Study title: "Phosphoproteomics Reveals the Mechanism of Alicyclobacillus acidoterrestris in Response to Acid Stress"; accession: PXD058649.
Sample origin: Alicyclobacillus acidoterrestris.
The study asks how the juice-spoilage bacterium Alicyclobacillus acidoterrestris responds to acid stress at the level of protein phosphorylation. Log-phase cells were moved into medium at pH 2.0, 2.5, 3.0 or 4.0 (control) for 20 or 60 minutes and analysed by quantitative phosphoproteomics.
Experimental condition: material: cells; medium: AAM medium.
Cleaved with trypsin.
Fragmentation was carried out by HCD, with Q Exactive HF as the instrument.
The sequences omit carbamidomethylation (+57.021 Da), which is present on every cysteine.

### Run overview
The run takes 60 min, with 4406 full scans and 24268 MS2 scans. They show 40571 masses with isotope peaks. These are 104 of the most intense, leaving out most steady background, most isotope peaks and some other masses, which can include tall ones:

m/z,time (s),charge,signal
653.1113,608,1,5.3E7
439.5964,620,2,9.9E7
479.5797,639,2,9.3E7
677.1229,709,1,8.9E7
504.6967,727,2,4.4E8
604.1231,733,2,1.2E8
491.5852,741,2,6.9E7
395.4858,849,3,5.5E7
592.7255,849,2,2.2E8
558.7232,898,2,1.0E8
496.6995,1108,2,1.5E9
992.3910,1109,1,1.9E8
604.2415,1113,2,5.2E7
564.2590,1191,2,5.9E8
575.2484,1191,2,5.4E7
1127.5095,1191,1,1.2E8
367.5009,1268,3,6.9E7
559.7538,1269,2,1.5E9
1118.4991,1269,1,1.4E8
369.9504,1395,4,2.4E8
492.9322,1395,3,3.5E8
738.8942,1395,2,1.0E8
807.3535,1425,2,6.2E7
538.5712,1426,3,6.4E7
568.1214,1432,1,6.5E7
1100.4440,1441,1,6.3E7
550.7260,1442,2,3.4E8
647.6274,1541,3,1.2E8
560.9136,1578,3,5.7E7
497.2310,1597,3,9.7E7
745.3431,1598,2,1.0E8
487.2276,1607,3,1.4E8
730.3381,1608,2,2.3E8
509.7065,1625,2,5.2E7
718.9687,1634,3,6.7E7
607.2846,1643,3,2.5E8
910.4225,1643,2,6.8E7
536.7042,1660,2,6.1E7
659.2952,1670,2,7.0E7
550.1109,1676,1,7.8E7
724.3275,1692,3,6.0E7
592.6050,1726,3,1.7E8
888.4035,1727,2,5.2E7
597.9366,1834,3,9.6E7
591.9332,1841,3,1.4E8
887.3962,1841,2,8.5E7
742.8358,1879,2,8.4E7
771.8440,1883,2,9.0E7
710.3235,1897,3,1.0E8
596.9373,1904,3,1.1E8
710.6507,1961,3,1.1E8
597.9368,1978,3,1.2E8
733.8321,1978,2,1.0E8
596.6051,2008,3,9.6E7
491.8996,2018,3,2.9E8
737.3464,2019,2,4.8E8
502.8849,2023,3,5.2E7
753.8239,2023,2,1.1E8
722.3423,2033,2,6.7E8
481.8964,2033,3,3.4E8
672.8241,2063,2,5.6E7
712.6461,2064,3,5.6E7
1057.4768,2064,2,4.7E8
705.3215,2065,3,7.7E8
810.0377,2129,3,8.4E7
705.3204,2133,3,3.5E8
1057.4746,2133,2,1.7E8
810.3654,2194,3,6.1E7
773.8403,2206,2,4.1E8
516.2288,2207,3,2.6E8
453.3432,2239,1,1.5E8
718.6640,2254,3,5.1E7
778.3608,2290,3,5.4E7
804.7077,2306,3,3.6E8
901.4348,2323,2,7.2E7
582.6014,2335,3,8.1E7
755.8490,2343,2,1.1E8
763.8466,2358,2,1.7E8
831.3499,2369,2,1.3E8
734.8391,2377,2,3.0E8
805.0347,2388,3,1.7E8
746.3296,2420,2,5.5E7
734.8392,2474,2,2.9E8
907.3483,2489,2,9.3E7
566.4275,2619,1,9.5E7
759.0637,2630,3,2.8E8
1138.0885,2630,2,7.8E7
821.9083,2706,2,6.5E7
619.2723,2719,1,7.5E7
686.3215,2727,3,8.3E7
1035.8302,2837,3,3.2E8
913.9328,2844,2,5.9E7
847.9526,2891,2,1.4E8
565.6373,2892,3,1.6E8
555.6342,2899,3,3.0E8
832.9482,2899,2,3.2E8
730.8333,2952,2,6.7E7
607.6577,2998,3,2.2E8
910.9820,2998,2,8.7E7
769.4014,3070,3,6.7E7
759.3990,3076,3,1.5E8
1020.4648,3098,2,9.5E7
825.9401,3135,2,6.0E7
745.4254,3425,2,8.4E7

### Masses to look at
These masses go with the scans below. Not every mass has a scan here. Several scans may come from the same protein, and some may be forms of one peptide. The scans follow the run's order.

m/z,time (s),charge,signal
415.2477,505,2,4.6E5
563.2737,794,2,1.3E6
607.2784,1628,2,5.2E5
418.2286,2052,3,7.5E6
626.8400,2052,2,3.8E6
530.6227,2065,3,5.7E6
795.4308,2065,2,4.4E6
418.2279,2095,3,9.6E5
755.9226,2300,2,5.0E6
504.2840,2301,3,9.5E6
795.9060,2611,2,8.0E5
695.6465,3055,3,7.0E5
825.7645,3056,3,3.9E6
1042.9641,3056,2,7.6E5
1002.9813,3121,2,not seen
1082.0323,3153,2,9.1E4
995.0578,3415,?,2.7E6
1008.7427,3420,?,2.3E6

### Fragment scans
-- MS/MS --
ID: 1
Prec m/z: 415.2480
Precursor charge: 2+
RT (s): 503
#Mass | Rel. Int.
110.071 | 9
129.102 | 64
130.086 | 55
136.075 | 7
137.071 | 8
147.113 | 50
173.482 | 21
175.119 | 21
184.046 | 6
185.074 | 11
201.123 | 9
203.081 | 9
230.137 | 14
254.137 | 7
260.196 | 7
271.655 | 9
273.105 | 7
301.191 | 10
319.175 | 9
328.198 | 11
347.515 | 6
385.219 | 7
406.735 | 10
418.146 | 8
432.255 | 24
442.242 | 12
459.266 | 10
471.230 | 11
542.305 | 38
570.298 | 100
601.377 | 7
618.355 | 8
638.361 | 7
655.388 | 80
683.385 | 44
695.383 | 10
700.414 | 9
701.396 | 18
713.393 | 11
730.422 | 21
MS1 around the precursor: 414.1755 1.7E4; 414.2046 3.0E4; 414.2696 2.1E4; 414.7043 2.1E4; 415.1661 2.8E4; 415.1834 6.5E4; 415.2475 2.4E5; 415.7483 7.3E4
Best candidate: VERGQLK
Reliability: confident
Lower-ranked matches: none in contention
Source protein: Elongation factor Tu (tuf, T0D867)
Assignments:
129.102 → y1-18
130.086 → y1-17
147.113 → y1
201.123 → a2
260.196 → y2
301.191 → y5^2+
385.219 → b3
406.735 → prec-17^2+
442.242 → b4
471.230 → int ERGQ
542.305 → a5
570.298 → b5
601.377 → y5
655.388 → a6
683.385 → b6
713.393 → y6-17
730.422 → y6

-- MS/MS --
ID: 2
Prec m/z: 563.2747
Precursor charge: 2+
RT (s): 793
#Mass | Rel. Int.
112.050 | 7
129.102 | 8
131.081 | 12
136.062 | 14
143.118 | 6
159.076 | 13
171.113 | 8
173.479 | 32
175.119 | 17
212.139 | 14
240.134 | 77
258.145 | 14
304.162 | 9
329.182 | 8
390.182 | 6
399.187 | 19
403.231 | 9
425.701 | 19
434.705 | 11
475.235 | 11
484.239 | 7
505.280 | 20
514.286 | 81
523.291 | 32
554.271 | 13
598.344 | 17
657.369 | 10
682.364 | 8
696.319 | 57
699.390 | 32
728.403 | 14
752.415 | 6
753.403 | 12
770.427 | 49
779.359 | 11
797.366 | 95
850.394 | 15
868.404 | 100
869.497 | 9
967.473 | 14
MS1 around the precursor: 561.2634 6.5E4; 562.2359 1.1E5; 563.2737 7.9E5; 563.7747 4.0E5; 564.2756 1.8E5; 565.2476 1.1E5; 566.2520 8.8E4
Best candidate: GTVAT[Phospho]GRVER
Reliability: confident
Lower-ranked matches: none in contention
Source protein: Elongation factor Tu (tuf, T0D867)
Assignments:
131.081 → a2
143.118 → int VA-28
159.076 → b2
171.113 → int VA
175.119 → y1
240.134 → b3-18
258.145 → b3
304.162 → y2
329.182 → b4
390.182 → y6-18^2+
399.187 → y6^2+
403.231 → y3
425.701 → y7-18^2+
434.705 → y7^2+
475.235 → y8-18^2+
484.239 → y8^2+
514.286 → prec-98^2+
554.271 → prec-18^2+
598.344 → y5-18
699.390 → y6-98
770.427 → y7-98
779.359 → y6-18
797.366 → y6
850.394 → y7-18
868.404 → y7
869.497 → y8-98
967.473 → y8

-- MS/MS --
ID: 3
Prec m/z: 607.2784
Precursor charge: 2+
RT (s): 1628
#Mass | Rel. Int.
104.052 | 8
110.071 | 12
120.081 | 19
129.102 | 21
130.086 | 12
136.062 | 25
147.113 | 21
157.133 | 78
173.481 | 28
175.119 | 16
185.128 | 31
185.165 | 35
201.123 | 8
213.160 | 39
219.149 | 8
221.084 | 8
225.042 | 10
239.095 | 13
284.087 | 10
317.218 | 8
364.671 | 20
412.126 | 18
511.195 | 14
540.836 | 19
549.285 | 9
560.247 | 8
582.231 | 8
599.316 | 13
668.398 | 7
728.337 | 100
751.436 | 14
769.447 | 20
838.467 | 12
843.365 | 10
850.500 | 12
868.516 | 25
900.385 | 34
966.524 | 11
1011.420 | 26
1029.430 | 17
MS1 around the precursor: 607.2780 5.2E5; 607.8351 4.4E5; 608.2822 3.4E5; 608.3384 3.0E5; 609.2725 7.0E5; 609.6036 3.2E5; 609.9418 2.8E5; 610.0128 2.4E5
Best candidate: ALEGDPAY[Phospho]VAK
Reliability: confident
Lower-ranked matches: none in contention
Source protein: Elongation factor Tu (tuf, T0D867)
Assignments:
129.102 → y1-18
130.086 → y1-17
147.113 → y1
157.133 → a2
185.128 → b2
201.123 → y2-17
317.218 → y3
364.671 → y6^2+
412.126 → int PAY[Phospho]
511.195 → int PAY[Phospho]V
560.247 → y4
582.231 → int PAY[Phospho]VA
728.337 → y6
843.365 → y7
900.385 → y8
1011.420 → y9-18
1029.430 → y9

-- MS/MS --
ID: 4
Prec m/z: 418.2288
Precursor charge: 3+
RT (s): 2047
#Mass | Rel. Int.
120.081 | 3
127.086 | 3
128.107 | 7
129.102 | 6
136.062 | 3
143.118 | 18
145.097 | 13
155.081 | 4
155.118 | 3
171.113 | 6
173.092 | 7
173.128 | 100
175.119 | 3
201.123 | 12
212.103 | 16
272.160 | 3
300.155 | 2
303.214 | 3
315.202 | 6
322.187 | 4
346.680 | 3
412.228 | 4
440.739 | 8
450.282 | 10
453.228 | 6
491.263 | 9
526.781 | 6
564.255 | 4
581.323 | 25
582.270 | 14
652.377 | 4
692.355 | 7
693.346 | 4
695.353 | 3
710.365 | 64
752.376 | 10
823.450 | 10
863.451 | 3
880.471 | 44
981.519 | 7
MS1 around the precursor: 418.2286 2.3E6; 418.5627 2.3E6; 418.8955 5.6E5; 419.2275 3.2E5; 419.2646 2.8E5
Best candidate: TVATGIEMFRK
Reliability: confident
Lower-ranked matches: none in contention
Source protein: Elongation factor Tu (tuf, T0D867)
Assignments:
120.081 → imm. F
129.102 → y1-18
143.118 → int VA-28
145.097 → int AT-28
155.081 → int AT-18
171.113 → int VA
173.092 → int AT
173.128 → a2
201.123 → b2
272.160 → b3
300.155 → int GIE
303.214 → y2
346.680 → y5-18^2+
412.228 → y6^2+
440.739 → y7^2+
450.282 → y3
491.263 → y8^2+
526.781 → y9^2+
564.255 → int EMFR
581.323 → y4
692.355 → y5-18
710.365 → y5
823.450 → y6
863.451 → y7-17
880.471 → y7
981.519 → y8

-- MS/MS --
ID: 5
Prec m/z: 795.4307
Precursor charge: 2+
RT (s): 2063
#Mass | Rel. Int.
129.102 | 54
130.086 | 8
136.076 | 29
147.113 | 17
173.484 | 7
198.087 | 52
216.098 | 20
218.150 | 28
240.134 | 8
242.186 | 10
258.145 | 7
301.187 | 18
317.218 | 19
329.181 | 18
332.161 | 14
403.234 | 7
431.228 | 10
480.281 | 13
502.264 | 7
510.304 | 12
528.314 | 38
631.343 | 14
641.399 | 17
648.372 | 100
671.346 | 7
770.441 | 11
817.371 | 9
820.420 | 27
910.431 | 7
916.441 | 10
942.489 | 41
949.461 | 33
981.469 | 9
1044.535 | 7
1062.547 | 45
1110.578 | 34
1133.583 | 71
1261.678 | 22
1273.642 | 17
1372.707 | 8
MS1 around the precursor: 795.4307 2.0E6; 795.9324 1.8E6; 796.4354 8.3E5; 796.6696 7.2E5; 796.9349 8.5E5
Best candidate: GSALKALEGDPAYVAK
Reliability: confident
Lower-ranked matches: none in contention
Source protein: Elongation factor Tu (tuf, T0D867)
Assignments:
129.102 → y1-18
130.086 → y1-17
136.076 → imm. Y
147.113 → y1
198.087 → b3-18
216.098 → b3
218.150 → y2
242.186 → int LK
301.187 → a4
317.218 → y3
329.181 → b4
332.161 → int PAY
431.228 → int PAYV
480.281 → y4
502.264 → int PAYVA
510.304 → b6-18
528.314 → b6
631.343 → y12^2+
641.399 → b7
648.372 → y6
770.441 → b8
820.420 → y8
942.489 → b10
949.461 → y9
1044.535 → y10-18
1062.547 → y10
1110.578 → b12
1133.583 → y11
1261.678 → y12
1273.642 → b13
1372.707 → b14

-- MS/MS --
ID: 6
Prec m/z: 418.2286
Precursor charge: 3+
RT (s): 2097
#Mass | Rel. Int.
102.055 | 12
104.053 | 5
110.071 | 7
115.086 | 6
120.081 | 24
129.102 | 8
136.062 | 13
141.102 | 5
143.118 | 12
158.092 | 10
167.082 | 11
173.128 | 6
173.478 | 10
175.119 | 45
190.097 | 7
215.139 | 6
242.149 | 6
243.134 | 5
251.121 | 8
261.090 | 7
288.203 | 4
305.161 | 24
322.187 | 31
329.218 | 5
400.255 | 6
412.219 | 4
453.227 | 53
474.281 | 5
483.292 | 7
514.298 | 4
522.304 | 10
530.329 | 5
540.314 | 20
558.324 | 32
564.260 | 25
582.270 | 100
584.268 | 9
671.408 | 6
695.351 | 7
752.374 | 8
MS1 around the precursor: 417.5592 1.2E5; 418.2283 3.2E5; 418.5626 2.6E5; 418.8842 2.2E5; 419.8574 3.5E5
Best candidate: KTVATGIEMFR
Reliability: confident
Lower-ranked matches: none in contention
Source protein: Elongation factor Tu (tuf, T0D867)
Assignments:
102.055 → imm. E
104.053 → imm. M
120.081 → imm. F
158.092 → y1-17
175.119 → y1
215.139 → int IE-28
242.149 → b5-18^2+
243.134 → int IE
261.090 → int EM
305.161 → y2-17
322.187 → y2
329.218 → b3
400.255 → b4
453.227 → y3
483.292 → b5-18
530.329 → a6
540.314 → b6-18
558.324 → b6
564.260 → y4-18
582.270 → y4
671.408 → b7
695.351 → y5
752.374 → y6

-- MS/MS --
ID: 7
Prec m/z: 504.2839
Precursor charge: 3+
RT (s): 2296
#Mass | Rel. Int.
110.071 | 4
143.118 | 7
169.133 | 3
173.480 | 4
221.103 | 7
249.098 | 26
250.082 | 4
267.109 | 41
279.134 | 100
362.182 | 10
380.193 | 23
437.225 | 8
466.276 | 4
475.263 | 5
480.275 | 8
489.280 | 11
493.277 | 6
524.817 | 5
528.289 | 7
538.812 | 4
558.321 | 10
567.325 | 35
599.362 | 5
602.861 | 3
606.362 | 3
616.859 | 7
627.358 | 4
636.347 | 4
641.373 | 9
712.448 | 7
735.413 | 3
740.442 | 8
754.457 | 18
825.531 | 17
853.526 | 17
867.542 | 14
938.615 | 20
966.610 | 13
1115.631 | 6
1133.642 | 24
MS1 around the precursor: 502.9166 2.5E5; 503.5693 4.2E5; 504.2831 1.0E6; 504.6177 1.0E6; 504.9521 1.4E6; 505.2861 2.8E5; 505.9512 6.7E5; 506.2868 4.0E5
Best candidate: EHILLSRQVGVPY
Reliability: confident
Lower-ranked matches: none in contention
Source protein: Elongation factor Tu (tuf, T0D867)
Assignments:
110.071 → imm. H
249.098 → b2-18
267.109 → b2
279.134 → y2
362.182 → b3-18
380.193 → b3
475.263 → b4-18
480.275 → b8-18^2+
489.280 → b8^2+
493.277 → b4
538.812 → b9^2+
558.321 → b10-18^2+
567.325 → b10^2+
606.362 → b5
616.859 → b11^2+
1115.631 → b10-18
1133.642 → b10

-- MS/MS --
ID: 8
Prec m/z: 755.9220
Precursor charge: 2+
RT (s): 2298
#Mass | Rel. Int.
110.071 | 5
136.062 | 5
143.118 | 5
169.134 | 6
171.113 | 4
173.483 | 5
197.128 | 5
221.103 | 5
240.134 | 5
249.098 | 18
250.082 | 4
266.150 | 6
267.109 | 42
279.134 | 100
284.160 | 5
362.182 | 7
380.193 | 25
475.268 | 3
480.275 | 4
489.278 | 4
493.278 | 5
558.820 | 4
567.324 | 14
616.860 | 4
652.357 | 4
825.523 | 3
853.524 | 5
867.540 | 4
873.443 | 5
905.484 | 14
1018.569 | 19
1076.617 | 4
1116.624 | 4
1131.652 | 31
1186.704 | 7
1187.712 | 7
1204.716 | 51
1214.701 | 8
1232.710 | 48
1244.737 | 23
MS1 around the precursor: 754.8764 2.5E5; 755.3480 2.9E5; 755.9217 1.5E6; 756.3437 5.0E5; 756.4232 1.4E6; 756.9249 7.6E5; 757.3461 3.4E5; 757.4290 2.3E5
The same neutral mass as scan 7, in a different charge state and at about the same time. Shared peaks include that scan's b2, b3, b4, b8^2+, b10^2+, b11^2+ and y2.
Best candidate: EHILLSRQVGVPY
Reliability: confident
Lower-ranked matches: none in contention
Source protein: Elongation factor Tu (tuf, T0D867)
Assignments:
110.071 → imm. H
169.134 → int VP-28
197.128 → int VP
249.098 → b2-18
267.109 → b2
279.134 → y2
362.182 → b3-18
380.193 → b3
475.268 → b4-18
480.275 → b8-18^2+
489.278 → b8^2+
493.278 → b4
567.324 → b10^2+
616.860 → b11^2+
905.484 → y8
1018.569 → y9
1076.617 → b9
1116.624 → b10-17
1131.652 → y10
1204.716 → a11
1214.701 → b11-18
1232.710 → b11
1244.737 → y11

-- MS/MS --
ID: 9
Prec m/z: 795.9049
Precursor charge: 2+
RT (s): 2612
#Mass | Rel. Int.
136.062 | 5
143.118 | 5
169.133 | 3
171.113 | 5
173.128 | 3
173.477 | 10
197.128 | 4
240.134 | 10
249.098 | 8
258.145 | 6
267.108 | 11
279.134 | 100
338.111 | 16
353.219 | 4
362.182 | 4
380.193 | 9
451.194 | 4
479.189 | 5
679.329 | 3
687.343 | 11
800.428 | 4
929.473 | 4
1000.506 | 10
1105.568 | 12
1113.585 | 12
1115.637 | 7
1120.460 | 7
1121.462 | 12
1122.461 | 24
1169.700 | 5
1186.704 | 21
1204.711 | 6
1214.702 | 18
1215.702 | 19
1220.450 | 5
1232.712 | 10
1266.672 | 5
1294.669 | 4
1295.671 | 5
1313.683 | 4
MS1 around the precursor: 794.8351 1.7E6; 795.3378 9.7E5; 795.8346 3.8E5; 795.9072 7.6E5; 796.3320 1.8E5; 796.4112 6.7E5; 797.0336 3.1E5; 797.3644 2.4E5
Relative to scan 7, the neutral mass is about 79.97 Da heavier. The peaks in common include that scan's b2, b3 and y2.
Best candidate: EHILLS[Phospho]RQVGVPY
Reliability: probable
Lower-ranked matches: none in contention
Source protein: Elongation factor Tu (tuf, T0D867)
Assignments:
169.133 → int VP-28
197.128 → int VP
249.098 → b2-18
267.108 → b2
279.134 → y2
353.219 → int VGVP
362.182 → b3-18
380.193 → b3
929.473 → b7
1115.637 → b10-98
1214.702 → b11-98
1215.702 → b11-98 iso1
1294.669 → b11-18
1295.671 → b11-17

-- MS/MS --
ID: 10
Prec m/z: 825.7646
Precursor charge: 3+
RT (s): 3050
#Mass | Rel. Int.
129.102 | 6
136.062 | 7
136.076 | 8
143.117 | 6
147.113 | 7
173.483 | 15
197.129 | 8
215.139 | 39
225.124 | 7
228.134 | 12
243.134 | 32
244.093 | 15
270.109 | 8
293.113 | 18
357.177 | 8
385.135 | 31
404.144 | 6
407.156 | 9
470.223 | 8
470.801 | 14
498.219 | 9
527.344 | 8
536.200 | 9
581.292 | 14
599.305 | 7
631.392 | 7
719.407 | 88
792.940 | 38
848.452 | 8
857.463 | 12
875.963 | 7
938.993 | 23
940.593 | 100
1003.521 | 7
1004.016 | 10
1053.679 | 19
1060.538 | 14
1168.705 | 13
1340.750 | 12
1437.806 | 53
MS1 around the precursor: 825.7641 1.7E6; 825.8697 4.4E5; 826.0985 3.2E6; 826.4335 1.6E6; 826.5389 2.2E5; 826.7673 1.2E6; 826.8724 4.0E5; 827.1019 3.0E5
Best candidate: ELLNEYEFPGDDIPVIRGSALK
Reliability: confident
Lower-ranked matches: none in contention
Source protein: Elongation factor Tu (tuf, T0D867)
Assignments:
129.102 → y1-18
136.076 → imm. Y
147.113 → y1
197.129 → int PV
215.139 → a2
225.124 → b2-18
228.134 → int LN
243.134 → b2
244.093 → int NE
270.109 → int PGD
293.113 → int EY
357.177 → int LNE
385.135 → int PGDD
407.156 → int NEY
470.801 → y9^2+
498.219 → int PGDDI
527.344 → y10^2+
536.200 → int NEYE
581.292 → b5-18
599.305 → b5
631.392 → y6
719.407 → y14^2+
792.940 → y15^2+
848.452 → y16-18^2+
857.463 → y16^2+
938.993 → y17^2+
940.593 → y9
1003.521 → y18^2+
1004.016 → y18^2+ iso1
1053.679 → y10
1060.538 → y19^2+
1168.705 → y11
1340.750 → y13
1437.806 → y14

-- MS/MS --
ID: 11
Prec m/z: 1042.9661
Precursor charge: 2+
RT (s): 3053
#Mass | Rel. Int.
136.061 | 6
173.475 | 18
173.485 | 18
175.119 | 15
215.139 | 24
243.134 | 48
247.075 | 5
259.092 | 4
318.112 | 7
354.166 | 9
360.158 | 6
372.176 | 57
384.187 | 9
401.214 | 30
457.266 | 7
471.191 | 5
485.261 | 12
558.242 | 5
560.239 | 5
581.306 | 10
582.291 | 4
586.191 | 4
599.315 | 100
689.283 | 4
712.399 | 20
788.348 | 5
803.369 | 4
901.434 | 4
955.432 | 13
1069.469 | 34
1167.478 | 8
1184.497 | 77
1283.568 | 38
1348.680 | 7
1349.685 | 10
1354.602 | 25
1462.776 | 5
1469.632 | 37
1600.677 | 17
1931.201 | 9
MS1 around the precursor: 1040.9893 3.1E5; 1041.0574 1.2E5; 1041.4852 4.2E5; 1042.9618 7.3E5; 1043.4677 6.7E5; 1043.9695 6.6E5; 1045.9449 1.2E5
Best candidate: IEELMDAVDNY[Phospho]IPTPER
Reliability: confident
Lower-ranked matches: none in contention
Source protein: Elongation factor Tu (tuf, T0D867)
Assignments:
175.119 → y1
215.139 → a2
243.134 → b2
247.075 → int MD
259.092 → int EE
318.112 → int MDA
354.166 → b3-18
360.158 → int LMD
372.176 → b3
384.187 → y3-17
401.214 → y3
457.266 → a4
485.261 → b4
581.306 → y5-18
582.291 → y5-17
586.191 → int DNY[Phospho]I
599.315 → y5
712.399 → y6
901.434 → b8
955.432 → y7
1069.469 → y8
1167.478 → y9-17
1184.497 → y9
1283.568 → y10
1354.602 → y11
1469.632 → y12
1600.677 → y13

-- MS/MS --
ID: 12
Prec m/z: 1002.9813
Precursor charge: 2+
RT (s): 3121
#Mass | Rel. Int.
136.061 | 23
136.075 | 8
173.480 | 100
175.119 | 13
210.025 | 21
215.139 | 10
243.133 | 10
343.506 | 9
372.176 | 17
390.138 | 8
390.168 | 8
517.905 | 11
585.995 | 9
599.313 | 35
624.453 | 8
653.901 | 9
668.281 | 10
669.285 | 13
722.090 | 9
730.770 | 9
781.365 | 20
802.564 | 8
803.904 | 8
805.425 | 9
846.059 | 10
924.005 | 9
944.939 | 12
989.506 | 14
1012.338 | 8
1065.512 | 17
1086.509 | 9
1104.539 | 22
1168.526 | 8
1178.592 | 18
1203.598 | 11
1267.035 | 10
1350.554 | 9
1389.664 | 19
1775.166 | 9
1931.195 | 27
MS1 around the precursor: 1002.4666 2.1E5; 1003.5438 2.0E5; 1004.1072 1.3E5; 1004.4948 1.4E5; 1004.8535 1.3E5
Relative to scan 11, the neutral mass is about 79.97 Da lighter. Shared peaks include scan 11's b2, b3, y1 and y5. Shifted by that mass: that scan's y8 to 989.506, y9 to 1104.539, y10 to 1203.598, y12 to 1389.664.
Best candidate: IEELMDAVDNYIPTPER
Reliability: confident
Lower-ranked matches: none in contention
Source protein: Elongation factor Tu (tuf, T0D867)
Assignments:
136.075 → imm. Y
175.119 → y1
215.139 → a2
243.133 → b2
372.176 → b3
599.313 → y5
989.506 → y8
1104.539 → y9
1203.598 → y10
1389.664 → y12

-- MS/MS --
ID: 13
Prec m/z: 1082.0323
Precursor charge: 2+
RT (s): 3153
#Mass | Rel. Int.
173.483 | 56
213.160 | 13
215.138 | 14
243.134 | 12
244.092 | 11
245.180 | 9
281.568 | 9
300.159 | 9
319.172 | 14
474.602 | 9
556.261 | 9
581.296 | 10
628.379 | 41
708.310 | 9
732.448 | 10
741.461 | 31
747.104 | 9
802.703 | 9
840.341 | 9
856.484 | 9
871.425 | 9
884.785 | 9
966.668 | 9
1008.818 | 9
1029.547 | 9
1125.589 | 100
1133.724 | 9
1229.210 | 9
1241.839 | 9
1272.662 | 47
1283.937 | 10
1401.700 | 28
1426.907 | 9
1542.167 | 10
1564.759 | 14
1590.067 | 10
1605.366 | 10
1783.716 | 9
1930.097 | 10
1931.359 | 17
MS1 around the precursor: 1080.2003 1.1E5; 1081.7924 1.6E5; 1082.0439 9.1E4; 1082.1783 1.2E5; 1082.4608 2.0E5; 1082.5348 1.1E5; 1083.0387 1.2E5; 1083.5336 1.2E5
Relative to scan 10, the neutral mass is about 312.22 Da lighter. Shared peaks include that scan's b2. Moved by the same mass: scan 10's y6 to 319.172 (y3 here), y9 to 628.379 (y6 here), y10 to 741.461 (y7 here), y11 to 856.484 (y8 here), y14 to 1125.589 (y11 here).
Best candidate: ELLNEYEFPGDDIPVIRGS
Reliability: confident
Lower-ranked matches: none in contention
Source protein: Elongation factor Tu (tuf, T0D867)
Assignments:
213.160 → int VI
215.138 → a2
243.134 → b2
244.092 → int NE
319.172 → y3
581.296 → b5-18
628.379 → y6
741.461 → y7
856.484 → y8
1125.589 → y11
1272.662 → y12
1401.700 → y13
1564.759 → y14

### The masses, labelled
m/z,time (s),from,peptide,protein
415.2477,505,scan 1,VERGQLK,tuf
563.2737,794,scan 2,GTVAT[Phospho]GRVER,tuf
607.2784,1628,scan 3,ALEGDPAY[Phospho]VAK,tuf
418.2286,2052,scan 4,TVATGIEMFRK,tuf
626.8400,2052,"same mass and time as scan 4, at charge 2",TVATGIEMFRK,tuf
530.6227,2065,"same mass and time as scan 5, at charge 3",GSALKALEGDPAYVAK,tuf
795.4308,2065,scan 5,GSALKALEGDPAYVAK,tuf
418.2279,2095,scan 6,KTVATGIEMFR,tuf
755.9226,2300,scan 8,EHILLSRQVGVPY,tuf
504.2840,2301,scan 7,EHILLSRQVGVPY,tuf
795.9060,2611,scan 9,EHILLS[Phospho]RQVGVPY,tuf
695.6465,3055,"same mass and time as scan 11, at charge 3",IEELMDAVDNY[Phospho]IPTPER,tuf
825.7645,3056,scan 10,ELLNEYEFPGDDIPVIRGSALK,tuf
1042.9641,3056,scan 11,IEELMDAVDNY[Phospho]IPTPER,tuf
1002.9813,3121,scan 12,IEELMDAVDNYIPTPER,tuf
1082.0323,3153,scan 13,ELLNEYEFPGDDIPVIRGS,tuf
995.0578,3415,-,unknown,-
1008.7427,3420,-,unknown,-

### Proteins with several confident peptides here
- Scans 1, 2, 3, 4, 5, 6, 7, 8, 9, 10, 11, 12 and 13: 10 peptides of Elongation factor Tu (tuf, T0D867). These scans cover residues 118-130, 156-205, 225-238 and 254-265 of its 395 residues.